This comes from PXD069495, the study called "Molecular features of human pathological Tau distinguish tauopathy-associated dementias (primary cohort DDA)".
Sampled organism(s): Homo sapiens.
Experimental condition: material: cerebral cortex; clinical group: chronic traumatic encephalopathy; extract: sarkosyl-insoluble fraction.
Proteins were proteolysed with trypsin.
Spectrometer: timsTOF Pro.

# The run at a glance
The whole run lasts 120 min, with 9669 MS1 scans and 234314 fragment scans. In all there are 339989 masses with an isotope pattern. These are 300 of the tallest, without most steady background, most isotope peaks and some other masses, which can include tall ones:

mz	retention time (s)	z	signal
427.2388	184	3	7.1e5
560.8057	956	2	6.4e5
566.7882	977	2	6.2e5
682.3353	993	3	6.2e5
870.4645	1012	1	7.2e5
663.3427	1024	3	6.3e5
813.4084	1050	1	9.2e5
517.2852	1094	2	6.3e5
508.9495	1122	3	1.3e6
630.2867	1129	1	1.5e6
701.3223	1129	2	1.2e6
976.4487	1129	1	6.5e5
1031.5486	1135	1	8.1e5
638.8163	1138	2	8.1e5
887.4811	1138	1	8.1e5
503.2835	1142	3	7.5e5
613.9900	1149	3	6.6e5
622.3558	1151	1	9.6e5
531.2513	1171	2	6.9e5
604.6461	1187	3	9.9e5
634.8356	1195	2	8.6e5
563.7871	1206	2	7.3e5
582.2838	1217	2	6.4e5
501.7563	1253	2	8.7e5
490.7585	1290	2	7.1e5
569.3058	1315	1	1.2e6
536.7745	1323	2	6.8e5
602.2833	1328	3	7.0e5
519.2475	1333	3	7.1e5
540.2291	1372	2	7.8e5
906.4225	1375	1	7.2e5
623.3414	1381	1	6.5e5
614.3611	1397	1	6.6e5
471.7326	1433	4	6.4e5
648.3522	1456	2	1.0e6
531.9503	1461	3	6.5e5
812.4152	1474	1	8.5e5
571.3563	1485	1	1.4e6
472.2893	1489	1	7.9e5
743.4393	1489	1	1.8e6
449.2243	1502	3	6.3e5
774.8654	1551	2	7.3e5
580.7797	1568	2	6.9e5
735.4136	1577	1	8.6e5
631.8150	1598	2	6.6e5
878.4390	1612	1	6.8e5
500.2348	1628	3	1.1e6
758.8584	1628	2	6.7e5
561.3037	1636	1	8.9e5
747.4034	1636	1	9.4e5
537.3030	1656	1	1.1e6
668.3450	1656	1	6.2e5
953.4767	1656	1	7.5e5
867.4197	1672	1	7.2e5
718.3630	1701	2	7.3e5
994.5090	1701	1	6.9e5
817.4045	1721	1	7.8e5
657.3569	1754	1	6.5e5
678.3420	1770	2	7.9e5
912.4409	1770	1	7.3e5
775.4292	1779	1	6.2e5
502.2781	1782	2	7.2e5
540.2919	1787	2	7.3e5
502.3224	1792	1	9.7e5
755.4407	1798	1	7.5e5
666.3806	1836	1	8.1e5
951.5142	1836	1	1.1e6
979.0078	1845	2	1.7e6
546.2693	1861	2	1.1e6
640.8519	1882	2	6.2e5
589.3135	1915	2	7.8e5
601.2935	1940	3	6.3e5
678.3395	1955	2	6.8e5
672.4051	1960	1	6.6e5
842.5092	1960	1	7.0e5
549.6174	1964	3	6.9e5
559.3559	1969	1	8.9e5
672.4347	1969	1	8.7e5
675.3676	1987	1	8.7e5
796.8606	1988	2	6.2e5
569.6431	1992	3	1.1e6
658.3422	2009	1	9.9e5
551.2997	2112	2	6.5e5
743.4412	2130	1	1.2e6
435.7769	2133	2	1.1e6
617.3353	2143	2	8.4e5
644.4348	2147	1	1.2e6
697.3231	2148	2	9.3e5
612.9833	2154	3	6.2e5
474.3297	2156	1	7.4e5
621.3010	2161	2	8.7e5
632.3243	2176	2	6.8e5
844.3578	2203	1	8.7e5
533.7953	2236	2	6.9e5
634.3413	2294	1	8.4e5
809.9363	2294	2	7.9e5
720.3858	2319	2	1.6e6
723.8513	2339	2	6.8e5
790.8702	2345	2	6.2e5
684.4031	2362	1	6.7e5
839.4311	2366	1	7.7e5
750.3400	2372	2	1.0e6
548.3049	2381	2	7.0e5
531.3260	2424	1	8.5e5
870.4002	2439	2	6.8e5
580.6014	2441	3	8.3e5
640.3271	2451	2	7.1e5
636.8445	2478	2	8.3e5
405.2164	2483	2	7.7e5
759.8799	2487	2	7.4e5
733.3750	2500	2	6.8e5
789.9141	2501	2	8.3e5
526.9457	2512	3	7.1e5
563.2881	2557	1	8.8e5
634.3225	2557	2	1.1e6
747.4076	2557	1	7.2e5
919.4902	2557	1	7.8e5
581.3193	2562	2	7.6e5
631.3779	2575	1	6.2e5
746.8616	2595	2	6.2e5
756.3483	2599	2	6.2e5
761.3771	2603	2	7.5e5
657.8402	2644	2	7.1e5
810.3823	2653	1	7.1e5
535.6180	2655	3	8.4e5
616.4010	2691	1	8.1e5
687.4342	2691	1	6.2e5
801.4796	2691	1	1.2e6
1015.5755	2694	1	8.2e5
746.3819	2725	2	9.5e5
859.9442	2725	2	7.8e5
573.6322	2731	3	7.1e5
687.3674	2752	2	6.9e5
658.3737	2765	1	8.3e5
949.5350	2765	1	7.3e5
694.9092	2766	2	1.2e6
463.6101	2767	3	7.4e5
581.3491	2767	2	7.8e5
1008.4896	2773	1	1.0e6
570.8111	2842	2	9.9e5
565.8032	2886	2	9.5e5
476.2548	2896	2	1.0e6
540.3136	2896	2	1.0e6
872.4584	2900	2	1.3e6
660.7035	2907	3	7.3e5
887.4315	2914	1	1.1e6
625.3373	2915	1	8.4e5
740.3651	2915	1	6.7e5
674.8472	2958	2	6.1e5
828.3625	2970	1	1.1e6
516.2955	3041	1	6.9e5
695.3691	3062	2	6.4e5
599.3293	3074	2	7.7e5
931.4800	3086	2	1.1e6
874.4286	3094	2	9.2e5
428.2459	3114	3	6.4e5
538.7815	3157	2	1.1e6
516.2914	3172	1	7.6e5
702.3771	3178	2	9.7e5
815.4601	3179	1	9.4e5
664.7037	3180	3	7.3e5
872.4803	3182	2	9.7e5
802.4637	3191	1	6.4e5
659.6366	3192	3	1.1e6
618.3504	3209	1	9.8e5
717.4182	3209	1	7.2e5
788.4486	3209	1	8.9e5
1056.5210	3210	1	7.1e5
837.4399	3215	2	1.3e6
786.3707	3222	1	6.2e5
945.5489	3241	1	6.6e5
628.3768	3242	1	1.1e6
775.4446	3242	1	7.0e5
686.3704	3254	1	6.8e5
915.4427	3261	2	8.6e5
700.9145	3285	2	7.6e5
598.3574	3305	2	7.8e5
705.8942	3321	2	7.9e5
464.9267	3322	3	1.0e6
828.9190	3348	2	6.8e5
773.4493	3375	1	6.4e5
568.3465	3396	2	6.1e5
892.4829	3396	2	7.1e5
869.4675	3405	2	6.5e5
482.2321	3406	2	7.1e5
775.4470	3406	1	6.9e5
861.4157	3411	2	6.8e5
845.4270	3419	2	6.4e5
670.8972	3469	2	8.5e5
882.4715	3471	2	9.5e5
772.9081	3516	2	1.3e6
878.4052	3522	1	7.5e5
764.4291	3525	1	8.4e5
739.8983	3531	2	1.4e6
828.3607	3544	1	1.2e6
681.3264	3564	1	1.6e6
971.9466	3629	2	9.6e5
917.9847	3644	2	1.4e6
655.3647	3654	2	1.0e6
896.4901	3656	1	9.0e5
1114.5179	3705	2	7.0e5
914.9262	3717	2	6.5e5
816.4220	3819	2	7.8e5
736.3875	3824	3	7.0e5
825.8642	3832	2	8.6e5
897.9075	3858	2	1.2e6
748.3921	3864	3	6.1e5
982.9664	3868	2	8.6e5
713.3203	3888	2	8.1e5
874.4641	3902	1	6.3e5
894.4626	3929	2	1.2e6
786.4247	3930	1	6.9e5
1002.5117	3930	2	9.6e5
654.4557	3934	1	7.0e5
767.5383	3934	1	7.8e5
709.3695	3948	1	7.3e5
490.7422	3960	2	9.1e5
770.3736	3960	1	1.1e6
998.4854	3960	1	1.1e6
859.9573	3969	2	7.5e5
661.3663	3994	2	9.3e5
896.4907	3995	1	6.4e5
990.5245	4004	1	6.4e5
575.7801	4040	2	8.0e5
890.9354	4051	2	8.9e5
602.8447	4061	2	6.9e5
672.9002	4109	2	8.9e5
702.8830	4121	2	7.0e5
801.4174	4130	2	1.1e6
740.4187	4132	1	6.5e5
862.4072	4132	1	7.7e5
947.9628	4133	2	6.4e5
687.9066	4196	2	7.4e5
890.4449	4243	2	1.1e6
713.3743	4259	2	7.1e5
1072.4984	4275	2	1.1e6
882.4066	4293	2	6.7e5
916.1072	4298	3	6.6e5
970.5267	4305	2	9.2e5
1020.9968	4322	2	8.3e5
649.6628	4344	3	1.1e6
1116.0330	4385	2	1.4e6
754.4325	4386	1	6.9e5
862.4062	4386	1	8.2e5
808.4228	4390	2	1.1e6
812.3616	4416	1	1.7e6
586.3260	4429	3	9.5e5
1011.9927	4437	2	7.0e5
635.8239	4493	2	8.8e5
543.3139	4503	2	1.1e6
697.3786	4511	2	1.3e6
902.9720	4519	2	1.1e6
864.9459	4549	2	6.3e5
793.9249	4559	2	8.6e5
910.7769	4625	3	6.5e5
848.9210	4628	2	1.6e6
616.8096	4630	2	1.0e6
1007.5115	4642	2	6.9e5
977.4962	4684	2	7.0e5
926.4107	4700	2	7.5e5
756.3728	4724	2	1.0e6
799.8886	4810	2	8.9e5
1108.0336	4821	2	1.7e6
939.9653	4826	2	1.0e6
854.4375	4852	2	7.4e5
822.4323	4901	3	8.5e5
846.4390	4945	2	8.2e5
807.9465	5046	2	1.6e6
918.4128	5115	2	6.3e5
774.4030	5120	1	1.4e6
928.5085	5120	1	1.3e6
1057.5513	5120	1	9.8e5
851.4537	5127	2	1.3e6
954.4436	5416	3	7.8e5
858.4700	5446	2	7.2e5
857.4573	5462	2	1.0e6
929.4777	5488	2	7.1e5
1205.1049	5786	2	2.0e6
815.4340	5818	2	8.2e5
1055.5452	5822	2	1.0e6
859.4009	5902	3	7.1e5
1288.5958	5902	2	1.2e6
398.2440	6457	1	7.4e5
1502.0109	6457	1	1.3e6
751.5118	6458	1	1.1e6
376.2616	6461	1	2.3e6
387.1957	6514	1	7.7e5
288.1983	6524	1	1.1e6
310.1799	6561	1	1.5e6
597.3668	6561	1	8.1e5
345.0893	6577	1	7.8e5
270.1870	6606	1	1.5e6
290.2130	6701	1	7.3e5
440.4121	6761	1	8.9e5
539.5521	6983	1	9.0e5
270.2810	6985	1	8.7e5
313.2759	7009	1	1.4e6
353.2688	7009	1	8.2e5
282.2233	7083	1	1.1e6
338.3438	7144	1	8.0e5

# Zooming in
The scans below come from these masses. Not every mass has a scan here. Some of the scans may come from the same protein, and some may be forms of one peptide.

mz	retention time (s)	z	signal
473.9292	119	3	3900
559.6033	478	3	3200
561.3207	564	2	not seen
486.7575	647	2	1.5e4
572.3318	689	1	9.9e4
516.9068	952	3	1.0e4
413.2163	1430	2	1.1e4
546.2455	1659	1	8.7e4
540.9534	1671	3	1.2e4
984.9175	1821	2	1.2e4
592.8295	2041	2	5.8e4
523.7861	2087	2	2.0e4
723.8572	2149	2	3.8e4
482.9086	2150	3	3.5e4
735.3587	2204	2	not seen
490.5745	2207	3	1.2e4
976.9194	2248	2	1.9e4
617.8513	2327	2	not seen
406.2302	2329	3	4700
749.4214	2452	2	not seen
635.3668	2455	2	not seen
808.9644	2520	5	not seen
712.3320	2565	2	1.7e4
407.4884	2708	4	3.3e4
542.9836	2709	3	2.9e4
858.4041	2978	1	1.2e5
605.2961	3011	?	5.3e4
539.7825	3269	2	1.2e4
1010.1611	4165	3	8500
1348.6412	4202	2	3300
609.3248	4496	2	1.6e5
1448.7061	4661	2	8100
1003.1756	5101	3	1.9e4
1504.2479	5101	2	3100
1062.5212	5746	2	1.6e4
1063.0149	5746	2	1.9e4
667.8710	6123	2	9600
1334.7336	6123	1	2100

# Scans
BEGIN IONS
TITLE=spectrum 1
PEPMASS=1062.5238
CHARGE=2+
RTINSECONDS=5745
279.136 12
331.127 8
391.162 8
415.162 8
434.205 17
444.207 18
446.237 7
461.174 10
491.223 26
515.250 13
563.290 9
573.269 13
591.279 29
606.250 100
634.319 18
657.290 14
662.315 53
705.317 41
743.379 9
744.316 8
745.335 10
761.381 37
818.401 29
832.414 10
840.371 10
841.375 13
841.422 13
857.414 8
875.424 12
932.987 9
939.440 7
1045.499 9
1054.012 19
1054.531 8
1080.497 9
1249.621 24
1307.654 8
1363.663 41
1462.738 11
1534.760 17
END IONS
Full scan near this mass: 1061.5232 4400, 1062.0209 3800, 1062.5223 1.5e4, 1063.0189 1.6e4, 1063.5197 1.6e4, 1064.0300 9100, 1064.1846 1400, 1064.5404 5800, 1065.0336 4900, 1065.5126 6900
Candidates:
1. GDSALFAVNGFNILVDGGSDR, almost certain, 99%
From: Microtubule-associated protein 1A (MAP1A, P78559)
Fragment assignments: 331.127 (b4), 434.205 (y4), 444.207 (b5), 491.223 (y5), 573.269 (b6-18), 591.279 (b6), 606.250 (y6), 634.319 (a7), 662.315 (b7), 705.317 (y7), 743.379 (b8-18), 761.381 (b8), 818.401 (y8), 832.414 (y16-17^2), 857.414 (b9-18), 875.424 (b9), 932.987 (y18^2), 1054.012 (prec-17^2), 1249.621 (y12), 1363.663 (y13), 1462.738 (y14)

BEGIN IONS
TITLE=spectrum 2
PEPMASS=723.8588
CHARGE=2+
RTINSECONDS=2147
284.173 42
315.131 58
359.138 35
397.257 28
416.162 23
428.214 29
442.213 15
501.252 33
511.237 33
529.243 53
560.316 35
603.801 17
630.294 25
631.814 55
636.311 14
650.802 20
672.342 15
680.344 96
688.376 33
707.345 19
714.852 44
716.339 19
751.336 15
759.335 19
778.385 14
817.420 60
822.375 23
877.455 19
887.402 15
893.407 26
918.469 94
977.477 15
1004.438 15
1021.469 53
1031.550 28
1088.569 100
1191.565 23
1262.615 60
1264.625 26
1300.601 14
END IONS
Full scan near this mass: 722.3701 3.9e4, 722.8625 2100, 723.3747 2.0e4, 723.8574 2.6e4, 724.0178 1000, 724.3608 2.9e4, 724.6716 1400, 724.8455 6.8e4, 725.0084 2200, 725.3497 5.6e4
Candidates:
1. SPC[+71.0371]GLTEQYLHK, almost certain, 99%
From: Microtubule-associated protein 1A (MAP1A, P78559)
Fragment assignments: 284.173 (y2), 359.138 (b3), 397.257 (y3), 416.162 (b4), 442.213 (int(PC[+71.0371]GL)), 501.252 (a5), 511.237 (b5-18), 529.243 (b5), 560.316 (y4), 630.294 (b6), 631.814 (y10^2), 650.802 (b11^2), 680.344 (y11^2), 688.376 (y5), 714.852 (prec-18^2), 759.335 (b7), 817.420 (y6), 887.402 (b8), 918.469 (y7), 1031.550 (y8), 1088.569 (y9), 1262.615 (y10), 1300.601 (b11)

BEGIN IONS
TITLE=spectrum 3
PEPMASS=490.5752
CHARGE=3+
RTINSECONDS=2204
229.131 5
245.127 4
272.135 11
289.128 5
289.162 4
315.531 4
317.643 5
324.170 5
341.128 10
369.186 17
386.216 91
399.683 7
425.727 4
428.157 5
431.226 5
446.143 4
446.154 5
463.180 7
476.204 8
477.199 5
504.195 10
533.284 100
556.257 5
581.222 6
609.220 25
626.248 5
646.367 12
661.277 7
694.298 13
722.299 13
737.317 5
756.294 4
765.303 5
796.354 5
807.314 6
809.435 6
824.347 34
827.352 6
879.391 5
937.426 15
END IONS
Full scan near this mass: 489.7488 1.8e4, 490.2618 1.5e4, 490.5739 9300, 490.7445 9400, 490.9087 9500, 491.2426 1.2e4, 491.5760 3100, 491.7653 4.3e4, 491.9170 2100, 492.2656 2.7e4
Candidates:
1. SKPC[+71.0371]C[+71.0371]YIFPGGR, highly likely, 90%
From: Microtubule-associated protein 1A (MAP1A, P78559) (or a close relative)
Fragment assignments: 245.127 (int(FP)), 272.135 (y3-17), 289.162 (y3), 369.186 (y4-17), 386.216 (y4), 446.154 (int(PC[+71.0371]C[+71.0371])), 533.284 (y5), 609.220 (int(PC[+71.0371]C[+71.0371]Y)), 646.367 (y6), 661.277 (b5), 722.299 (int(PC[+71.0371]C[+71.0371]YI)), 807.314 (b6-17), 809.435 (y7), 824.347 (b6), 937.426 (b7)

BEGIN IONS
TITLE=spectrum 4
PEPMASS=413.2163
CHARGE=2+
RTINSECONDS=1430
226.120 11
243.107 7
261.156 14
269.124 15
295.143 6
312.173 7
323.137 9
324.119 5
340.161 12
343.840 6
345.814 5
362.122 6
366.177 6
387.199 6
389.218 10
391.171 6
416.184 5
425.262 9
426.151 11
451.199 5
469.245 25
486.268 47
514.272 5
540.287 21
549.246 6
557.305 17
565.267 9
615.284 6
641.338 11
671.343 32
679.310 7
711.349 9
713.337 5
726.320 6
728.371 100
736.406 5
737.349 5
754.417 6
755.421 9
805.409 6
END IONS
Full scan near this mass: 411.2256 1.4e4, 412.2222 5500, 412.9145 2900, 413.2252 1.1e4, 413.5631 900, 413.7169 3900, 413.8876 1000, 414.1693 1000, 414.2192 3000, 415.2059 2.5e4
Candidates:
1. PGNAPQNK, almost certain, 99%
From: Microtubule-associated protein 1A (MAP1A, P78559)
Fragment assignments: 226.120 (int(PQ)), 243.107 (int(QN)), 261.156 (y2), 269.124 (b3), 323.137 (b4-17), 340.161 (b4), 389.218 (y3), 469.245 (y4-17), 486.268 (y4), 540.287 (y5-17), 557.305 (y5), 565.267 (b6), 671.343 (y6), 679.310 (b7), 711.349 (y7-17), 728.371 (y7)

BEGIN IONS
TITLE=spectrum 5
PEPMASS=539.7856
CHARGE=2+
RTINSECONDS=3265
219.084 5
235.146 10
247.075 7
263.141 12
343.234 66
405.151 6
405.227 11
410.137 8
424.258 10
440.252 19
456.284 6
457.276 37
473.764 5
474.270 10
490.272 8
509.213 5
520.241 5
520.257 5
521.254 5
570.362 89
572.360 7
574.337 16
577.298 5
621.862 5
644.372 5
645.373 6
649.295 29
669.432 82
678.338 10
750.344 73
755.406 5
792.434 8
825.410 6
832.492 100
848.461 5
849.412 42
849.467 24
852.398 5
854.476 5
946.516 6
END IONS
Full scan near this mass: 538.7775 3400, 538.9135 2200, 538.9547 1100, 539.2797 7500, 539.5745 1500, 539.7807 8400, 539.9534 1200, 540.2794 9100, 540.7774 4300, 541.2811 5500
Candidates:
1. DMYVLNPVK, almost certain, 99%
From: Microtubule-associated protein 1A (MAP1A, P78559)
Fragment assignments: 219.084 (a2), 235.146 (int(YV-28)), 247.075 (b2), 263.141 (int(YV)), 343.234 (y3), 410.137 (b3), 424.258 (int(VLNP)), 440.252 (y4-17), 457.276 (y4), 473.764 (y8-17^2), 509.213 (b4), 570.362 (y5), 669.432 (y6), 832.492 (y7), 946.516 (y8-17)

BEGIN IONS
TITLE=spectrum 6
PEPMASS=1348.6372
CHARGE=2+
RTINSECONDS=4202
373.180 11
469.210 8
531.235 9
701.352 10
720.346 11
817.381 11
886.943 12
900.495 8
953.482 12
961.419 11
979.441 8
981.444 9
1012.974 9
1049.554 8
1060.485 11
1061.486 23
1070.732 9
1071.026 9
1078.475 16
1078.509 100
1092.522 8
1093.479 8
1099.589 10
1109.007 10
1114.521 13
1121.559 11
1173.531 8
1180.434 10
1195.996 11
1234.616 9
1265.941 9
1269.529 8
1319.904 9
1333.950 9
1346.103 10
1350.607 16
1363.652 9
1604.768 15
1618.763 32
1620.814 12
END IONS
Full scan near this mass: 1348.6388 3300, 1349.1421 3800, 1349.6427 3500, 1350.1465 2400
Candidates:
1. TEATQGLDYVPSAGTISPTSSLEEDK, highly likely, 90%
From: Microtubule-associated protein 1A (MAP1A, P78559)
Fragment assignments: 531.235 (b5), 701.352 (b7), 720.346 (y6), 961.419 (b9-18), 979.441 (b9), 1060.485 (b10-18), 1061.486 (b10-17), 1078.509 (b10), 1092.522 (y10), 1363.652 (y13), 1604.768 (b16), 1618.763 (y16)

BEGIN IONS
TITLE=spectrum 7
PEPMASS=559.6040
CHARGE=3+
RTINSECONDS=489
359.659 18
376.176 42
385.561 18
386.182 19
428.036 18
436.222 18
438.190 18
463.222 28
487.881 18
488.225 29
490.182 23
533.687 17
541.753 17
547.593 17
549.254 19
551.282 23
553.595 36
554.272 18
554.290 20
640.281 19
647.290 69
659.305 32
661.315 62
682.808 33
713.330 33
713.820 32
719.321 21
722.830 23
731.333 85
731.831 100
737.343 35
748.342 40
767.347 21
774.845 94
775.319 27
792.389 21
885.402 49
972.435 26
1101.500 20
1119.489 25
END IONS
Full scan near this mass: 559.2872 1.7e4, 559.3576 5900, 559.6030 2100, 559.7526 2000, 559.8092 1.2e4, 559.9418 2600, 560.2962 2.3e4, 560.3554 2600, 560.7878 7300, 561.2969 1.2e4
Candidates:
1. KSPASSFSHSTPSGN[+0.9840]GK, highly likely, 90%
From: Microtubule-associated protein 1A (MAP1A, P78559)
Fragment assignments: 376.176 (y4), 463.222 (y5), 553.595 (prec-18^3), 647.290 (y13^2), 661.315 (y7), 682.808 (y14^2), 722.830 (y15-17^2), 731.333 (y15^2), 731.831 (y15^2 M+1), 737.343 (b15^2), 748.342 (y8), 774.845 (y16^2), 792.389 (b8), 885.402 (y9), 972.435 (y10), 1101.500 (y11-18), 1119.489 (y11)

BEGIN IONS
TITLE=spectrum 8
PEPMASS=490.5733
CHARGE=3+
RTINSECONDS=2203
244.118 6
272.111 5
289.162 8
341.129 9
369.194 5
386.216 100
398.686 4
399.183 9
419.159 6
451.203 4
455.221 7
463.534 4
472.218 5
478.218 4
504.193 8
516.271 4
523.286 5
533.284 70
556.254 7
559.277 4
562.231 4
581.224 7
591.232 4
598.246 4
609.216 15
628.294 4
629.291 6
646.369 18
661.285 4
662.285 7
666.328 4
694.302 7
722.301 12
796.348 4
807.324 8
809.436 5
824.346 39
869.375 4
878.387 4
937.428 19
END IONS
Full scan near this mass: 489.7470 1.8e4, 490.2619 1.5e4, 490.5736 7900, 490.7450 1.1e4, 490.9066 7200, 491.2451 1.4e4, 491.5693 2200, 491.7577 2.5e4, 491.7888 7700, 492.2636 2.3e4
Same precursor as scan 3 and at about the same time. Recurring here: that scan's b5, b6, b7, y3, y4, y5, y6 and y7.
Candidates:
1. SKPC[+71.0371]C[+71.0371]YIFPGGR, almost certain, 99%
From: Microtubule-associated protein 1A (MAP1A, P78559) (or a close relative)
Fragment assignments: 244.118 (b4^2), 289.162 (y3), 369.194 (y4-17), 386.216 (y4), 451.203 (int(C[+71.0371]YI)), 533.284 (y5), 609.216 (int(PC[+71.0371]C[+71.0371]Y)), 646.369 (y6), 661.285 (b5), 722.301 (int(PC[+71.0371]C[+71.0371]YI)), 796.348 (a6), 807.324 (b6-17), 809.436 (y7), 824.346 (b6), 869.375 (int(PC[+71.0371]C[+71.0371]YIF)), 937.428 (b7)

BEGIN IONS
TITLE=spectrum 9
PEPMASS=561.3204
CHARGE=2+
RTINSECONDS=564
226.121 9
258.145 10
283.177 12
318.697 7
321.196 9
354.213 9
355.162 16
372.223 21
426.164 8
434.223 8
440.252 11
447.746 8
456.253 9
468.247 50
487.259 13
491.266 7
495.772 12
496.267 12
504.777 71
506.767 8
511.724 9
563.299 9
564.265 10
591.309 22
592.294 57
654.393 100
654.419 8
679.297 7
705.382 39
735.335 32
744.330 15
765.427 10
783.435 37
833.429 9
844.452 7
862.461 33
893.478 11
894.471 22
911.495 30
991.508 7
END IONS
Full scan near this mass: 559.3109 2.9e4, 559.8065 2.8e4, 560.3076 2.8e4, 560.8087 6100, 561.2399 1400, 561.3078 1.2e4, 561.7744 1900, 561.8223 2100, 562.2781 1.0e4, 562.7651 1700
Candidates:
1. LPQEPGKPQK, almost certain, 99%
From: Microtubule-associated protein 1A (MAP1A, P78559)
Fragment assignments: 258.145 (y2-17), 283.177 (int(PGK)), 321.196 (b3-18), 354.213 (y3-18), 355.162 (int(PQE)), 372.223 (y3), 440.252 (a4), 456.253 (y8^2), 468.247 (b4), 495.772 (y9-18^2), 496.267 (y9-17^2), 504.777 (y9^2), 654.393 (y6), 765.427 (y7-18), 783.435 (y7), 893.478 (y8-18), 894.471 (y8-17), 911.495 (y8)

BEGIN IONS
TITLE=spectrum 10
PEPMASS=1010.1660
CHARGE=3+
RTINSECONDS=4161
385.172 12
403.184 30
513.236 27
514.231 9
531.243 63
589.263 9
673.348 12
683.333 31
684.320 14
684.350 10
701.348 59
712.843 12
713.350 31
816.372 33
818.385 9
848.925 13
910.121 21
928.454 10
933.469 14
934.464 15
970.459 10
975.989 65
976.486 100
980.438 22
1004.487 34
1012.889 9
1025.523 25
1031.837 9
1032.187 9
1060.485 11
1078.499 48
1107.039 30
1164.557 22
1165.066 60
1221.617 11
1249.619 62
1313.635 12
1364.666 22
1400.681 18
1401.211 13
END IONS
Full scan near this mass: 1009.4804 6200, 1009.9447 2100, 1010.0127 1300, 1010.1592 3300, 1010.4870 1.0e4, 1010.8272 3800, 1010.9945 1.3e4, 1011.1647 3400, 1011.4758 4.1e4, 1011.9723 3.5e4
Compared with scan 6, this peptide measures about 332.22 Da heavier. Recurring here: scan 6's b5, b7 and b10.
Candidates:
1. TEATQGLDYVPSAGTISPTSSLEEDKGFK, highly likely, 90%
From: Microtubule-associated protein 1A (MAP1A, P78559)
Fragment assignments: 385.172 (b4-18), 403.184 (b4), 513.236 (b5-18), 531.243 (b5), 673.348 (a7), 683.333 (b7-18), 684.320 (b7-17), 701.348 (b7), 712.843 (y13^2), 816.372 (b8), 975.989 (y19^2), 976.486 (y19^2 M+1), 1004.487 (prec-17^3), 1025.523 (y20^2), 1060.485 (b10-18), 1078.499 (b10), 1107.039 (y21^2), 1164.557 (y22^2), 1165.066 (y22^2 M+1), 1249.619 (y24^2), 1313.635 (y25^2)

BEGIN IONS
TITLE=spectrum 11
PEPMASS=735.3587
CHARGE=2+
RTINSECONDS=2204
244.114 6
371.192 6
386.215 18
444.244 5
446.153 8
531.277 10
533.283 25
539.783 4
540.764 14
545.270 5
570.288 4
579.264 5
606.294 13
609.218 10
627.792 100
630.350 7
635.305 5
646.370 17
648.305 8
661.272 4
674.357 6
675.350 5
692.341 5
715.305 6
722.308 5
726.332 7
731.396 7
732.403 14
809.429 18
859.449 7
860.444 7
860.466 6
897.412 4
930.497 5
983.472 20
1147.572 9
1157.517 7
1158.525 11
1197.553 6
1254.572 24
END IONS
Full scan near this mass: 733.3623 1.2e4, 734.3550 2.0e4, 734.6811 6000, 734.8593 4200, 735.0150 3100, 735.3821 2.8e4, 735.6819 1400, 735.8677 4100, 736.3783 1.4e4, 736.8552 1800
Same neutral mass as scan 3, at another charge and at about the same time. Shared peaks include scan 3's b5, y4, y5, y6 and y7.
Candidates:
1. SKPC[+71.0371]C[+71.0371]YIFPGGR, almost certain, 99%
From: Microtubule-associated protein 1A (MAP1A, P78559) (or a close relative)
Fragment assignments: 386.215 (y4), 446.153 (int(PC[+71.0371]C[+71.0371])), 533.283 (y5), 579.264 (y9^2), 609.218 (int(PC[+71.0371]C[+71.0371]Y)), 627.792 (y10^2), 646.370 (y6), 648.305 (b11^2), 661.272 (b5), 809.429 (y7), 983.472 (y8), 1157.517 (y9), 1254.572 (y10)

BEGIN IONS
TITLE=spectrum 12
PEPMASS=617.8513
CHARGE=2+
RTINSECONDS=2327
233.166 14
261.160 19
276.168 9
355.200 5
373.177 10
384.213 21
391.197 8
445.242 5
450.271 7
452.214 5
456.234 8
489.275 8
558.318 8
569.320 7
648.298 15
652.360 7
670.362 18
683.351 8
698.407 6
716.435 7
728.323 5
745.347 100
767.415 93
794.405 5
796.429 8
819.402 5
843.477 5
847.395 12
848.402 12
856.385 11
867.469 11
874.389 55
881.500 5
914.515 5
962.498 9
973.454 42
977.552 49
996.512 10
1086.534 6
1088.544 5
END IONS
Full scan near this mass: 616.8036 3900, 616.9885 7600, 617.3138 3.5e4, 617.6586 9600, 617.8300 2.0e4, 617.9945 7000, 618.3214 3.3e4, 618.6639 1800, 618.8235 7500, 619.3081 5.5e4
Candidates:
1. GTVPLPTISGHR, almost certain, 99%
From: Microtubule-associated protein 1A (MAP1A, P78559)
Fragment assignments: 355.200 (b4), 384.213 (y7^2), 450.271 (b5-18), 456.234 (y4), 489.275 (y9^2), 569.320 (y5), 652.360 (y6-18), 670.362 (y6), 767.415 (y7), 977.552 (y9)
Likely co-fragmented peptide: FLVEPQEDTR [z=2] - 261.160 (b2), 276.168 (y2), 391.197 (y3), 648.298 (y5), 745.347 (y6), 874.389 (y7), 973.454 (y8)

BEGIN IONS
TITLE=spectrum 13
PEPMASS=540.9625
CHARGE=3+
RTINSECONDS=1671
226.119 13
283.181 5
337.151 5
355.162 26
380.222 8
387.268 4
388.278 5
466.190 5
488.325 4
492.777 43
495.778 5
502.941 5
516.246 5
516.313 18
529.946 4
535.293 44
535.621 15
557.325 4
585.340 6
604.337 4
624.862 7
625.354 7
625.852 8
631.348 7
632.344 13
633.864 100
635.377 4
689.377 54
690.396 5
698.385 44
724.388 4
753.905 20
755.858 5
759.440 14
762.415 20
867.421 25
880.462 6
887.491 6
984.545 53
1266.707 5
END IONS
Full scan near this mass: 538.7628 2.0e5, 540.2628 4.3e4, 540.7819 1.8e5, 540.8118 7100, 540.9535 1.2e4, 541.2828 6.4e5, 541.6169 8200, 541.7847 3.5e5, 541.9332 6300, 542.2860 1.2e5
Candidates:
1. PQEPGKPQKDEVLR, almost certain, 99%
From: Microtubule-associated protein 1A (MAP1A, P78559)
Fragment assignments: 226.119 (b2), 337.151 (b3-18), 355.162 (b3), 380.222 (y6^2), 387.268 (y3), 492.777 (y8^2), 495.778 (b9^2), 516.313 (y4), 535.293 (prec-17^3), 585.340 (y10^2), 624.862 (y11-18^2), 625.354 (y11-17^2), 625.852 (y11-17^2 M+1), 631.348 (y5), 633.864 (y11^2), 689.377 (y12-18^2), 698.385 (y12^2), 753.905 (y13-17^2), 759.440 (y6), 762.415 (y13^2), 887.491 (y7), 984.545 (y8), 1266.707 (y11)

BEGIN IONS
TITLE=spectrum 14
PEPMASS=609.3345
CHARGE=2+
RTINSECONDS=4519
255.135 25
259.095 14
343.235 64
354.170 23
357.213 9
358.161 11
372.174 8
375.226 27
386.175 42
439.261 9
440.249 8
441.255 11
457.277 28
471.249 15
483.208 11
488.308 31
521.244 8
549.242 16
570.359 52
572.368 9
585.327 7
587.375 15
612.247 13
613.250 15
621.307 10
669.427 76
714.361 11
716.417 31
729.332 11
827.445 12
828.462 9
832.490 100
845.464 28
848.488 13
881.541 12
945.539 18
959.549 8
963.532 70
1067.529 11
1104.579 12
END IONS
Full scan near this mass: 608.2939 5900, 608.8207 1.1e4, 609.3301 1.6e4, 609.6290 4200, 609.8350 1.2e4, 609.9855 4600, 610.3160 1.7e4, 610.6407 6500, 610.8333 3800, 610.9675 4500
Against scan 5, this peptide measures about 139.10 Da heavier. The peaks in common include scan 5's y3, y4, y5, y6 and y7. Moved by the same mass: scan 5's b2 to 386.175 (b3 here), b3 to 549.242 (b4 here).
Candidates:
1. [+26.0157]-LDMYVLNPVK, more likely than not, 80%
From: Microtubule-associated protein 1A (MAP1A, P78559), if the peptide is right
Fragment assignments: 255.135 (b2), 343.235 (y3), 386.175 (b3), 440.249 (y4-17), 457.277 (y4), 521.244 (a4), 549.242 (b4), 570.359 (y5), 669.427 (y6), 832.490 (y7), 963.532 (y8)

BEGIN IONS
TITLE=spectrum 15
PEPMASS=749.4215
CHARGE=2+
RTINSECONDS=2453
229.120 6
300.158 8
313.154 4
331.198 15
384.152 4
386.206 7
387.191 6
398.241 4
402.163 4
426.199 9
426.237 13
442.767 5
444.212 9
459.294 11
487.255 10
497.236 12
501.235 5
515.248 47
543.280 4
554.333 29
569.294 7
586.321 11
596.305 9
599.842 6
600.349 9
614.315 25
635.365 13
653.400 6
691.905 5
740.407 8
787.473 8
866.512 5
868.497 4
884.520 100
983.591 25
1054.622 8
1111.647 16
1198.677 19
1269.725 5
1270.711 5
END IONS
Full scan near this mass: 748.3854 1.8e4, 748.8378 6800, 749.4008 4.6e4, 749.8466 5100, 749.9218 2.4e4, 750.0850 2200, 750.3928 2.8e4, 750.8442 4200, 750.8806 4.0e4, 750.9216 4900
Candidates:
1. DLASGAVPTNLKPSK, almost certain, 99%
From: Microtubule-associated protein 1A (MAP1A, P78559)
Fragment assignments: 229.120 (b2), 300.158 (b3), 313.154 (int(PTN)), 331.198 (y3), 387.191 (b4), 426.199 (b5-18), 426.237 (int(PTNL)), 442.767 (y8^2), 444.212 (b5), 459.294 (y4), 487.255 (a6), 497.236 (b6-18), 515.248 (b6), 554.333 (int(PTNLK)), 586.321 (a7), 596.305 (b7-18), 599.842 (y12^2), 614.315 (b7), 635.365 (y13^2), 691.905 (y14^2), 740.407 (prec-18^2), 787.473 (y7), 866.512 (y8-18), 884.520 (y8), 983.591 (y9), 1054.622 (y10), 1111.647 (y11), 1198.677 (y12), 1269.725 (y13)

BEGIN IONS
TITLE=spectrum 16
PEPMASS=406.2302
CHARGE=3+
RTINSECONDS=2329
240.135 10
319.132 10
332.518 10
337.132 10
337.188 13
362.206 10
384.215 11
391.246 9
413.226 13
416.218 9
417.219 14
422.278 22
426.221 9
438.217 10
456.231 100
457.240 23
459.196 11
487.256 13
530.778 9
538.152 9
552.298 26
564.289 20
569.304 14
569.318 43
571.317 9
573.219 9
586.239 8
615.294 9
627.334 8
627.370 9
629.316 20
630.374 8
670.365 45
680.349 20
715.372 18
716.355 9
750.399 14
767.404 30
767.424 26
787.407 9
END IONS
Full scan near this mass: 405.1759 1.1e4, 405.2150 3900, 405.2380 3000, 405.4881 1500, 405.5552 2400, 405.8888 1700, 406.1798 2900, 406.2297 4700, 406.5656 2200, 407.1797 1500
Relative to scan 12, this peptide measures about 18.02 Da lighter. Recurring here: scan 12's y4, y5, y6, y7 and y7^2. Shifted by that mass: that scan's b4 to 337.188.
Candidates:
1. GT[-18.0106]VPLPTISGHR, highly likely, 85%
From: Microtubule-associated protein 1A (MAP1A, P78559)
Fragment assignments: 240.135 (b3), 337.188 (b4), 384.215 (y7^2), 438.217 (y4-18), 456.231 (y4), 552.298 (y5-17), 569.318 (y5), 670.365 (y6), 750.399 (y7-17), 767.424 (y7)

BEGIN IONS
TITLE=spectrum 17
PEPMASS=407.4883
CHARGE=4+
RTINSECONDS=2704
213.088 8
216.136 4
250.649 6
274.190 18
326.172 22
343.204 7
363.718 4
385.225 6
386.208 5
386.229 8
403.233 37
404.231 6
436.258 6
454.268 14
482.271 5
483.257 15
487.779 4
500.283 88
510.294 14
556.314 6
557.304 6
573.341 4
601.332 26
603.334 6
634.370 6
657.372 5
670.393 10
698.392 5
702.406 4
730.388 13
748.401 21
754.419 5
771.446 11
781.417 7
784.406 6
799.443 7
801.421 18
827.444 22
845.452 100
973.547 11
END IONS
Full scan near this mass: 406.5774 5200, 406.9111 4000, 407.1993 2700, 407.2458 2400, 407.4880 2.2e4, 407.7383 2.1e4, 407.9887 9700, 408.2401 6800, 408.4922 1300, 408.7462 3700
Candidates:
1. ISKPDLKPFTPEVR, almost certain, 99%
From: Microtubule-associated protein 1A (MAP1A, P78559)
Fragment assignments: 213.088 (int(PD)), 216.136 (int(SK)), 250.649 (y4^2), 274.190 (y2), 326.172 (int(PDL)), 385.225 (y3-18), 386.208 (y3-17), 403.233 (y3), 454.268 (int(KPDL)), 482.271 (y4-18), 483.257 (y4-17), 500.283 (y4), 601.332 (y5), 698.392 (int(PDLKPF)), 730.388 (y6-18), 748.401 (y6), 827.444 (y7-18), 845.452 (y7), 973.547 (y8)

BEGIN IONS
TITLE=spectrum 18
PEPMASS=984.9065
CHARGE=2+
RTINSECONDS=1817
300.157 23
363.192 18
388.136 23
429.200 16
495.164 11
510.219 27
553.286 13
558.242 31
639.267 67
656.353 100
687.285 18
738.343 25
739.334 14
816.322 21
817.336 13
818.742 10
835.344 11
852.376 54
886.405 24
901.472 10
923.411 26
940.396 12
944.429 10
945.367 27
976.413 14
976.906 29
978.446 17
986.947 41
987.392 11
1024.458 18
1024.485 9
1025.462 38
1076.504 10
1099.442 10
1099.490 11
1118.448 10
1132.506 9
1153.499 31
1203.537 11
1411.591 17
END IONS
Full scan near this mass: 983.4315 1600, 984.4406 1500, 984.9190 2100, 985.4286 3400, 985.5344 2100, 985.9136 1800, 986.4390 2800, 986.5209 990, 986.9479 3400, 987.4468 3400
Candidates:
1. AVEEEEEETANVEM[+15.9949]SEK, highly likely, 90%
From: Microtubule-associated protein 1A (MAP1A, P78559)
Fragment assignments: 300.157 (b3), 363.192 (y3), 388.136 (int(EEE)), 429.200 (b4), 510.219 (y4), 558.242 (b5), 639.267 (y5), 687.285 (b6), 738.343 (y6), 816.322 (b7), 835.344 (y14^2), 852.376 (y7), 923.411 (y8), 940.396 (y16-18^2), 945.367 (b8), 976.413 (prec-17^2), 976.906 (prec-17^2 M+1), 1024.458 (y9), 1099.442 (b10-18), 1153.499 (y10), 1411.591 (y12)

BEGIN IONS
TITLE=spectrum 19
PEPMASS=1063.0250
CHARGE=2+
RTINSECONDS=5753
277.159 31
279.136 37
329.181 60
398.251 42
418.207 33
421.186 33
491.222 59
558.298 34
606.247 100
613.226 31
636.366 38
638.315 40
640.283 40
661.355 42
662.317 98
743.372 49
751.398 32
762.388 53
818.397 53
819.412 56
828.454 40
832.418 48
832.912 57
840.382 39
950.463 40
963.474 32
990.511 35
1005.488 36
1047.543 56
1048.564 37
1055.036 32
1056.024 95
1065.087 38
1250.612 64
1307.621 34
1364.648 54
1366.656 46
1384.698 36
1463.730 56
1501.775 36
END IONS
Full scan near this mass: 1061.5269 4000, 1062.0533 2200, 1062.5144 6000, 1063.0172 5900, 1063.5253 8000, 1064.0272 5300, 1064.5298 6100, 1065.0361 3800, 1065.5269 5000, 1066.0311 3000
Against scan 1, the neutral mass is about 1.00 Da heavier. The peaks in common include that scan's b7, y5, y6 and y8. Shifted by that mass: scan 1's y12 to 1250.612, y13 to 1364.648, y14 to 1463.730.
Candidates:
1. GDSALFAVNGFN[+0.9840]ILVDGGSDR, about even, 50%
2. GDSALFAVN[+0.9840]GFNILVDGGSDR, less likely, 15%
Localization is not certain.
From: Microtubule-associated protein 1A (MAP1A, P78559), if the peptide is right
Fragment assignments (first sequence): 418.207 (int(VNGF)), 491.222 (y5), 606.247 (y6), 662.317 (b7), 743.372 (b8-18), 818.397 (y8), 832.418 (y16-18^2), 832.912 (y16-17^2), 1250.612 (y12), 1307.621 (b13), 1364.648 (y13), 1463.730 (y14), 1501.775 (b15-18)

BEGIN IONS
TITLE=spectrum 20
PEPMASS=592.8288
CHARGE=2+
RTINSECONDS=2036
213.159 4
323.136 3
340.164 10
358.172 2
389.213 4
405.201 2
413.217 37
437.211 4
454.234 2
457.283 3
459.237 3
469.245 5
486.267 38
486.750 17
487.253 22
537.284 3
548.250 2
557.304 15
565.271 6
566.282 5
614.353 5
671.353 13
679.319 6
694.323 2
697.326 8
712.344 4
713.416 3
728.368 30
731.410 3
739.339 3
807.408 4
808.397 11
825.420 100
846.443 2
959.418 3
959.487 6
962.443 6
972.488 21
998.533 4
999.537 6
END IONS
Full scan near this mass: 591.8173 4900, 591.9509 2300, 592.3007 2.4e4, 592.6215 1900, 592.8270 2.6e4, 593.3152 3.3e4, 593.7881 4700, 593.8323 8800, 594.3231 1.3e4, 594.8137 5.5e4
Relative to scan 4, the neutral mass is about 359.23 Da heavier. The peaks in common include that scan's y3, y4, y5, y6 and y7.
Candidates:
1. VLFPGNAPQNK, almost certain, 99%
From: Microtubule-associated protein 1A (MAP1A, P78559)
Fragment assignments: 213.159 (b2), 340.164 (int(PQN)), 389.213 (y3), 413.217 (y8^2), 437.211 (int(PGNAP)), 457.283 (b4), 469.245 (y4-17), 486.267 (y4), 486.750 (y9^2), 557.304 (y5), 565.271 (int(PGNAPQ)), 671.353 (y6), 728.368 (y7), 808.397 (y8-17), 825.420 (y8), 972.488 (y9)

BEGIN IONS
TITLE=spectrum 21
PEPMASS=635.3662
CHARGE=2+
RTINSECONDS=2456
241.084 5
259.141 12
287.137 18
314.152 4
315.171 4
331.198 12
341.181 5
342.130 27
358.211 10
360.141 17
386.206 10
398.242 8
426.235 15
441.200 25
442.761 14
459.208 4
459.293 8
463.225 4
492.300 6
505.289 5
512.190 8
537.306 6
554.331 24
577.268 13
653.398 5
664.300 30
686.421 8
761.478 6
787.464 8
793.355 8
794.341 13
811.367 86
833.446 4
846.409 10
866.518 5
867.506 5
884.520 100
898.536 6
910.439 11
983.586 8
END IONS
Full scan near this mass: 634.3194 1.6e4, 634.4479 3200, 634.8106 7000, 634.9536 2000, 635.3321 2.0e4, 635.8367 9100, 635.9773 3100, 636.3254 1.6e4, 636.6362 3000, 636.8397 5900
Against scan 15, the neutral mass is about 228.11 Da lighter. Recurring here: that scan's y3, y4, y7, y8, y8^2 and y9. Shifted by that mass: that scan's b6 to 287.137 (b4 here), b7 to 386.206 (b5 here).
Candidates:
1. ASGAVPTNLKPSK, almost certain, 99%
From: Microtubule-associated protein 1A (MAP1A, P78559)
Fragment assignments: 259.141 (a4), 287.137 (b4), 331.198 (y3), 358.211 (a5), 386.206 (b5), 426.235 (int(PTNL)), 442.761 (y8^2), 459.293 (y4), 492.300 (y9^2), 554.331 (int(PTNLK)), 686.421 (y6), 787.464 (y7), 866.518 (y8-18), 867.506 (y8-17), 884.520 (y8), 983.586 (y9)

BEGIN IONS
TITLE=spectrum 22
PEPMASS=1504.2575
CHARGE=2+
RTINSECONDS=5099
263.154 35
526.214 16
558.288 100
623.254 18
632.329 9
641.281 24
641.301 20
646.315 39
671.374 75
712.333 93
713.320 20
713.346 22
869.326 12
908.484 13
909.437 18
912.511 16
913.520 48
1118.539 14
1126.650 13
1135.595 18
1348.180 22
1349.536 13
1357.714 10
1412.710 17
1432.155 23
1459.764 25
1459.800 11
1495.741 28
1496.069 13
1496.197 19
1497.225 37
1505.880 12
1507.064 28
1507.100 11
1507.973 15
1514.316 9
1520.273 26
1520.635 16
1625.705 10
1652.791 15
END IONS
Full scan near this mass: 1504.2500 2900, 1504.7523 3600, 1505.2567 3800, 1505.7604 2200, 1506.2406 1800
Candidates:
1. SPQAQEAPVNIDEGLTGC[+71.0371]TIQLLPAQDK, highly likely, 90%
From: Microtubule-associated protein 1A (MAP1A, P78559)
Fragment assignments: 558.288 (y5), 641.281 (b6), 671.374 (y6), 712.333 (b7), 912.511 (y8), 1118.539 (b11-17), 1126.650 (y10), 1135.595 (b11), 1348.180 (y25^2), 1357.714 (y12), 1495.741 (prec-17^2)

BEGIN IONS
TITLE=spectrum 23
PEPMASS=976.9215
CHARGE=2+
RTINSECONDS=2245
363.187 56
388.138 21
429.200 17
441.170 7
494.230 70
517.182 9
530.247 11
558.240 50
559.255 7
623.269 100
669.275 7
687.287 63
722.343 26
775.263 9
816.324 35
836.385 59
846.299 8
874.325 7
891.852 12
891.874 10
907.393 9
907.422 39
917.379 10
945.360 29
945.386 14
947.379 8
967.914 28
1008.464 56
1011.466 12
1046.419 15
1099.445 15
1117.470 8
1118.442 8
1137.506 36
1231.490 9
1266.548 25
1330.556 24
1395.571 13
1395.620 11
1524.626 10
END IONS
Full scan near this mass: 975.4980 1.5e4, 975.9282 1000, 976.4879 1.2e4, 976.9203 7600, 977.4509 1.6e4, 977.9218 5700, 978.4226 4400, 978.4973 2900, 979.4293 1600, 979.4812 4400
Against scan 18, the neutral mass is about 15.97 Da lighter. Shared peaks include scan 18's b4, b5, b6, b7, b8 and y3. Moved by the same mass: that scan's y8 to 907.422, y10 to 1137.506.
Candidates:
1. AVEEEEEETANVEMSEK, almost certain, 99%
From: Microtubule-associated protein 1A (MAP1A, P78559)
Fragment assignments: 363.187 (y3), 388.138 (int(EEE)), 429.200 (b4), 494.230 (y4), 530.247 (a5), 558.240 (b5), 623.269 (y5), 669.275 (b6-18), 687.287 (b6), 722.343 (y6), 816.324 (b7), 836.385 (y7), 891.874 (y15^2), 907.422 (y8), 917.379 (a8), 945.360 (b8), 967.914 (prec-18^2), 1008.464 (y9), 1046.419 (b9), 1099.445 (b10-18), 1117.470 (b10), 1137.506 (y10), 1231.490 (b11), 1266.548 (y11), 1330.556 (b12), 1395.571 (y12), 1524.626 (y13)

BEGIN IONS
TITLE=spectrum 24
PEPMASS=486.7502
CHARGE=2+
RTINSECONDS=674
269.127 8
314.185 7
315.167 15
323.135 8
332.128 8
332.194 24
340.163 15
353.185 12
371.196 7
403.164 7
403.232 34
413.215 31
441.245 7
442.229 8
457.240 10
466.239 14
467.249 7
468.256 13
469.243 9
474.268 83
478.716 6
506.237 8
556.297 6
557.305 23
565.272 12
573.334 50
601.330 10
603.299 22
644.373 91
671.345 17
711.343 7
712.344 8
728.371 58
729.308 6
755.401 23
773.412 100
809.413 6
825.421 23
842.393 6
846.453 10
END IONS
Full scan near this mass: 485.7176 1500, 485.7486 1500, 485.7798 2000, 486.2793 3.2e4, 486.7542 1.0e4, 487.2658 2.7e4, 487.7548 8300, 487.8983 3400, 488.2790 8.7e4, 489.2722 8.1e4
Against scan 4, this peptide measures about 147.07 Da heavier. The peaks in common include scan 4's y5, y6 and y7. Moved by the same mass: scan 4's b6 to 712.344 (b7 here).
Candidates:
1. FPGNAPQNK, almost certain, 99%
From: Microtubule-associated protein 1A (MAP1A, P78559)
Fragment assignments: 269.127 (int(PGN)), 340.163 (int(PQN)), 413.215 (y8^2), 468.256 (y4-18), 469.243 (y4-17), 557.305 (y5), 565.272 (int(PGNAPQ)), 671.345 (y6), 711.343 (y7-17), 712.344 (b7), 728.371 (y7), 825.421 (y8)

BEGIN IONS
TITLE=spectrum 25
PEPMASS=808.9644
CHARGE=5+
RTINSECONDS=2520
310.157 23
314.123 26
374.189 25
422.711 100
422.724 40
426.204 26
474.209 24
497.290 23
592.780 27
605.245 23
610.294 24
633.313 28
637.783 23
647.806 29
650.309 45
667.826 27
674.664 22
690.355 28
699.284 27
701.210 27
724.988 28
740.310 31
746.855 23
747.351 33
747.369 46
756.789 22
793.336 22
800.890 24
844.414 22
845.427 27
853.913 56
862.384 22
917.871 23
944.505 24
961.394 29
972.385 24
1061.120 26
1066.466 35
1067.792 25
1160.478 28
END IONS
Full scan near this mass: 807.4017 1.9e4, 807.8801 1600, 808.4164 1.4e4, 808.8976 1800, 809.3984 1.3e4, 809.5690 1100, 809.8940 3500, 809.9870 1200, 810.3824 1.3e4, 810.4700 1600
Candidates:
1. EEMGHLM[+15.9949]QAEDTSHHTAPMSVPEPHAATASPPTDGTTR, less likely, 20%
2. EEM[+15.9949]GHLMQAEDTSHHTAPMSVPEPHAATASPPTDGTTR, less likely, 15%
Localization is not certain.
From: Microtubule-associated protein 1A (MAP1A, P78559), if the peptide is right
Fragment assignments (first sequence): 374.189 (y7^2), 422.711 (y8^2), 650.309 (y6), 747.369 (y7), 844.414 (y8), 961.394 (b17^2), 972.385 (b8), 1066.466 (b30^3)

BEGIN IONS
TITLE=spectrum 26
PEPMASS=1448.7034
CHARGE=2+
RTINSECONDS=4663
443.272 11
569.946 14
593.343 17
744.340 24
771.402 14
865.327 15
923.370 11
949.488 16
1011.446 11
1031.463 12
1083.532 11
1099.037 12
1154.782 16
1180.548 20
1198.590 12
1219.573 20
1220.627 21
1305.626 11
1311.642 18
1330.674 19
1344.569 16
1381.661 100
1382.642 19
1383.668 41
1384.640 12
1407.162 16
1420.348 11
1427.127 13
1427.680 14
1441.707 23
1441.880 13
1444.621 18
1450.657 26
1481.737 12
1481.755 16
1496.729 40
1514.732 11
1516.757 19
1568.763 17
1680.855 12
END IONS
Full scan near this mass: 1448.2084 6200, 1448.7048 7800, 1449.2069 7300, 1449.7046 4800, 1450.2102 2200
Candidates:
1. SLSPEDAESLSVLSVPSPDTANQEPTPK picked at isotope +1, less likely, 30%
2. SLSPEDAESLSVLSVPSPDTAN[+0.9840]QEPTPK, less likely, 10%
The extra dalton could be deamidation or an isotope peak.
From: Microtubule-associated protein 1A (MAP1A, P78559), if the peptide is right
Fragment assignments (first sequence): 1011.446 (b10-18), 1180.548 (y11-17), 1381.661 (y13), 1496.729 (b15-18), 1514.732 (b15), 1680.855 (y16)

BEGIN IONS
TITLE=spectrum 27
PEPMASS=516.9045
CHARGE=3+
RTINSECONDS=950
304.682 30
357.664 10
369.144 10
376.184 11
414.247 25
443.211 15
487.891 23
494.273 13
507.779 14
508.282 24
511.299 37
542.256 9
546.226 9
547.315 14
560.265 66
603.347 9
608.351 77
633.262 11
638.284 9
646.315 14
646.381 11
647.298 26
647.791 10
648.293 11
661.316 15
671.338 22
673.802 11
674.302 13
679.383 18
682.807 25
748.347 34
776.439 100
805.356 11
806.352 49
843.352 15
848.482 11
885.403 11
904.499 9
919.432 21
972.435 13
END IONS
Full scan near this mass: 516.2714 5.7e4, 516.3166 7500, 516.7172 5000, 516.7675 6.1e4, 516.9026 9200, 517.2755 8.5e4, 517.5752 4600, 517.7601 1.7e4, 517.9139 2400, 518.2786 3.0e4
Against scan 7, this peptide measures about 128.10 Da lighter. Shared peaks include that scan's y4, y7, y8, y9, y10, y13^2 and y14^2.
Candidates:
1. SPASSFSHSTPSGN[+0.9840]GK, highly likely, 90%
From: Microtubule-associated protein 1A (MAP1A, P78559)
Fragment assignments: 376.184 (y4), 443.211 (y9^2), 487.891 (y15^3), 542.256 (y6-18), 560.265 (y6), 638.284 (y13-18^2), 647.298 (y13^2), 661.316 (y7), 673.802 (y14-18^2), 674.302 (y14-17^2), 682.807 (y14^2), 748.347 (y8), 885.403 (y9), 972.435 (y10)

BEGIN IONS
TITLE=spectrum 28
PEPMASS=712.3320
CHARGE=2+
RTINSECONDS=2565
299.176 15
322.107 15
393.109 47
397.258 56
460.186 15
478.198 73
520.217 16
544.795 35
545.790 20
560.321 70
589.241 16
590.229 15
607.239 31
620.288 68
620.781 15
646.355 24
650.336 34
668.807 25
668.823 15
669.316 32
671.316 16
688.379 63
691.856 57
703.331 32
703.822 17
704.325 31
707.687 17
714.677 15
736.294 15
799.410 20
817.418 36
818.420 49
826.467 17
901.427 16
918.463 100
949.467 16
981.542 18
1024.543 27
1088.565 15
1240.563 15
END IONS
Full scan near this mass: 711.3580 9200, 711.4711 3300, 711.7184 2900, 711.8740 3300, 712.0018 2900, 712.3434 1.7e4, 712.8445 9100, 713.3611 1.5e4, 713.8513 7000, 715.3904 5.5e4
Relative to scan 2, this peptide measures about 23.05 Da lighter. Recurring here: that scan's y3, y4, y5, y6, y7 and y9. Shifted by that mass, divided by the ion's charge: scan 2's b4 to 393.109, b6 to 607.239, b7 to 736.294, y10^2 to 620.288, y11^2 to 668.807.
Candidates:
1. SPC[+47.9847]GLTEQYLHK, highly likely, 90%
From: Microtubule-associated protein 1A (MAP1A, P78559)
Fragment assignments: 322.107 (int(C[+47.9847]GL)), 393.109 (b4), 397.258 (y3), 544.795 (y9^2), 560.321 (y4), 607.239 (b6), 620.288 (y10^2), 668.807 (y11^2), 688.379 (y5), 703.331 (prec-18^2), 703.822 (prec-17^2), 736.294 (b7), 799.410 (y6-18), 817.418 (y6), 901.427 (y7-17), 918.463 (y7), 1088.565 (y9)

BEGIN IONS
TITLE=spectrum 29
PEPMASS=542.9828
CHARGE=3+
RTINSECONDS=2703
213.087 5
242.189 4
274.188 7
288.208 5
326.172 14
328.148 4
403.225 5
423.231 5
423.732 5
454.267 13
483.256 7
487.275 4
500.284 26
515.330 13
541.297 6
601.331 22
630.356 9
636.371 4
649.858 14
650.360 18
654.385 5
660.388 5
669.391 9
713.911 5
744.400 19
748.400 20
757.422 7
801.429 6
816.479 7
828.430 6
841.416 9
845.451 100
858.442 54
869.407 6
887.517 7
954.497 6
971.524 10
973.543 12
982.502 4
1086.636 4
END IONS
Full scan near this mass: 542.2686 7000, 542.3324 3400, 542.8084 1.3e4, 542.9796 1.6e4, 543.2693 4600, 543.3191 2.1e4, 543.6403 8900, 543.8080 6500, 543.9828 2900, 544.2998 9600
The same neutral mass as scan 17, at another charge and at about the same time. Shared peaks include that scan's y2, y3, y4, y5, y6, y7 and y8.
Candidates:
1. ISKPDLKPFTPEVR, almost certain, 99%
From: Microtubule-associated protein 1A (MAP1A, P78559)
Fragment assignments: 213.087 (int(PD)), 242.189 (int(LK)), 274.188 (y2), 326.172 (int(PDL)), 328.148 (int(TPE)), 403.225 (y3), 423.231 (y7^2), 423.732 (y7^2 M+1), 454.267 (int(KPDL)), 483.256 (y4-17), 487.275 (y8^2), 500.284 (y4), 541.297 (b5), 601.331 (y5), 636.371 (b6-18), 649.858 (y11^2), 650.360 (y11^2 M+1), 654.385 (b6), 713.911 (y12^2), 748.400 (y6), 757.422 (y13^2), 828.430 (y7-17), 845.451 (y7), 973.543 (y8), 1086.636 (y9)

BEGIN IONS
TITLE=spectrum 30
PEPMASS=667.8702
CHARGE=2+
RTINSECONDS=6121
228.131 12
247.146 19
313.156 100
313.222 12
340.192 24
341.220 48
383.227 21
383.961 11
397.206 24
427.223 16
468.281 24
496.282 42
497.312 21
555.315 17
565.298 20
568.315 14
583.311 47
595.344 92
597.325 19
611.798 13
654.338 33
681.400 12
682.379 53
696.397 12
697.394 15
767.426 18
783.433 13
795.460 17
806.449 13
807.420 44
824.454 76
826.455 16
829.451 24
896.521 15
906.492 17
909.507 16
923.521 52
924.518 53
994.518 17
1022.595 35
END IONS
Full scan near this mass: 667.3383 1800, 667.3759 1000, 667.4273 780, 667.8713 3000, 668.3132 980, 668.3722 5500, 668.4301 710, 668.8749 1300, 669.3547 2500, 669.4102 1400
Candidates:
1. NLISPELGVVFF, almost certain, 99%
From: Microtubule-associated protein 1A (MAP1A, P78559)
Fragment assignments: 228.131 (b2), 247.146 (int(VF)), 313.156 (y2), 313.222 (a3), 341.220 (b3), 397.206 (int(PELG)), 427.223 (int(ISPE)), 496.282 (int(PELGV)), 568.315 (y5), 595.344 (int(PELGVV)), 681.400 (y6), 767.426 (b7), 806.449 (b8-18), 807.420 (b8-17), 824.454 (b8), 906.492 (b9-17), 923.521 (b9), 924.518 (b9 M+1), 994.518 (y9), 1022.595 (b10)

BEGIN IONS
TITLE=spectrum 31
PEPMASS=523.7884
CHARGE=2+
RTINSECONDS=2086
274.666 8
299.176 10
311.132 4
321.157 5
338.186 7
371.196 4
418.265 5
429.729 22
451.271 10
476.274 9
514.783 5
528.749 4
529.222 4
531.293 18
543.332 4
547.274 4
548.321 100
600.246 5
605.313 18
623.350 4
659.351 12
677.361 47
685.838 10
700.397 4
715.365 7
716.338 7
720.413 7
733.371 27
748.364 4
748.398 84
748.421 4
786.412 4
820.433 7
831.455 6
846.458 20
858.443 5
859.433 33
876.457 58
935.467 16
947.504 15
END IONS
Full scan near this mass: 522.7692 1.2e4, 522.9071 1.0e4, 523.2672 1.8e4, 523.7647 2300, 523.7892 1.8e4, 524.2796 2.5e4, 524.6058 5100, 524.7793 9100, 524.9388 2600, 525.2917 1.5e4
Candidates:
1. GIQAEPLYR, almost certain, 99%
From: Microtubule-associated protein 1A (MAP1A, P78559)
Fragment assignments: 274.666 (y4^2), 299.176 (b3), 321.157 (y2-17), 338.186 (y2), 429.729 (y7-18^2), 451.271 (y3), 514.783 (prec-18^2), 531.293 (y4-17), 548.321 (y4), 659.351 (y5-18), 677.361 (y5), 748.398 (y6), 858.443 (y7-18), 859.433 (y7-17), 876.457 (y7)

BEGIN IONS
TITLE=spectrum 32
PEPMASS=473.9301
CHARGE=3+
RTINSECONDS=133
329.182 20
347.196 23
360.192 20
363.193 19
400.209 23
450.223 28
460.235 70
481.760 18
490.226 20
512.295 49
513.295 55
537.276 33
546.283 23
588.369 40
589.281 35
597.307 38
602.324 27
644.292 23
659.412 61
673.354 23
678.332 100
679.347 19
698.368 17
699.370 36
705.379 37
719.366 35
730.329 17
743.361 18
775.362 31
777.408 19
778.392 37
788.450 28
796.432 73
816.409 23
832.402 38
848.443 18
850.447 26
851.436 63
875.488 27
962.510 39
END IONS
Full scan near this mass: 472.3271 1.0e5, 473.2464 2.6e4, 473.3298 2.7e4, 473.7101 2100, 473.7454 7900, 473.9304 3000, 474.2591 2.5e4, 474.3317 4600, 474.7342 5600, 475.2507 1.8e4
Candidates:
1. VKTESSEALKAEK, almost certain, 99%
From: Microtubule-associated protein 1A (MAP1A, P78559)
Fragment assignments: 329.182 (y3-18), 347.196 (y3), 481.760 (y9^2), 537.276 (y10-18^2), 546.283 (y10^2), 588.369 (y5), 659.412 (y6), 743.361 (b7-18), 788.450 (y7), 832.402 (b8), 875.488 (y8), 962.510 (y9)

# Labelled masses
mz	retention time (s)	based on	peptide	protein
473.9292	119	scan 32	VKTESSEALKAEK	MAP1A
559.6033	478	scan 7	KSPASSFSHSTPSGN[+0.9840]GK	MAP1A
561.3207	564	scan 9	LPQEPGKPQK	MAP1A
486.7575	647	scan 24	FPGNAPQNK	MAP1A
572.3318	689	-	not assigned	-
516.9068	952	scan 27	SPASSFSHSTPSGN[+0.9840]GK	MAP1A
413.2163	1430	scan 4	PGNAPQNK	MAP1A
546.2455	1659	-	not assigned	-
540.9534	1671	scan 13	PQEPGKPQKDEVLR	MAP1A
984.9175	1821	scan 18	AVEEEEEETANVEM[+15.9949]SEK	MAP1A
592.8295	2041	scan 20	VLFPGNAPQNK	MAP1A
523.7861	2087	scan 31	GIQAEPLYR	MAP1A
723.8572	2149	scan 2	SPC[+71.0371]GLTEQYLHK	MAP1A
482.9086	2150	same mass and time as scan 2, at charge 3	SPC[+71.0371]GLTEQYLHK	MAP1A
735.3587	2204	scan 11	SKPC[+71.0371]C[+71.0371]YIFPGGR	MAP1A (or a close relative)
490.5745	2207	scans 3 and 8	SKPC[+71.0371]C[+71.0371]YIFPGGR	MAP1A (or a close relative)
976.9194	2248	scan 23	AVEEEEEETANVEMSEK	MAP1A
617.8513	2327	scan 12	GTVPLPTISGHR	MAP1A
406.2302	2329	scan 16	GT[-18.0106]VPLPTISGHR	MAP1A
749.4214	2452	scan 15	DLASGAVPTNLKPSK	MAP1A
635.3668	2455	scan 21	ASGAVPTNLKPSK	MAP1A
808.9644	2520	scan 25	EEMGHLM[+15.9949]QAEDTSHHTAPMSVPEPHAATASPPTDGTTR (only a guess)	MAP1A, if the peptide is right
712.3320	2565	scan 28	SPC[+47.9847]GLTEQYLHK	MAP1A
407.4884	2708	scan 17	ISKPDLKPFTPEVR	MAP1A
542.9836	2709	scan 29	ISKPDLKPFTPEVR	MAP1A
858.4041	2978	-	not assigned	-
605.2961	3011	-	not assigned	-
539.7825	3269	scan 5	DMYVLNPVK	MAP1A
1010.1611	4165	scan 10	TEATQGLDYVPSAGTISPTSSLEEDKGFK	MAP1A
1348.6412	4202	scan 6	TEATQGLDYVPSAGTISPTSSLEEDK	MAP1A
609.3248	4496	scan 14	[+26.0157]-LDMYVLNPVK (uncertain)	MAP1A, if the peptide is right
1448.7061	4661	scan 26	SLSPEDAESLSVLSVPSPDTANQEPTPK picked at isotope +1 (only a guess)	MAP1A, if the peptide is right
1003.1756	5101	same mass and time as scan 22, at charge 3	SPQAQEAPVNIDEGLTGC[+71.0371]TIQLLPAQDK	MAP1A
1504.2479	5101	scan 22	SPQAQEAPVNIDEGLTGC[+71.0371]TIQLLPAQDK	MAP1A
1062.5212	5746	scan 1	GDSALFAVNGFNILVDGGSDR	MAP1A
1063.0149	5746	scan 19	GDSALFAVNGFN[+0.9840]ILVDGGSDR (uncertain)	MAP1A, if the peptide is right
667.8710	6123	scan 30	NLISPELGVVFF	MAP1A
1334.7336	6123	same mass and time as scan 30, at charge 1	NLISPELGVVFF	MAP1A

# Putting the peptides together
- Scans 1, 2, 3, 4, 5, 6, 7, 8, 9, 10, 11, 12, 13, 15, 16, 17, 18, 20, 21, 22, 23, 24, 27, 28, 29, 30, 31 and 32: 22 peptides of Microtubule-associated protein 1A (MAP1A, P78559). These scans cover residues 36-68, 126-137, 170-178, 199-207, 265-275, 298-312, 380-392, 459-472, 510-521, 880-908, 937-953, 1069-1096, 1125-1139, 1172-1183 and 1287-1303 of its 2803 residues. 1 of the peptides could also come from a close relative. Scans 14, 19, 25 and 26 may belong here too.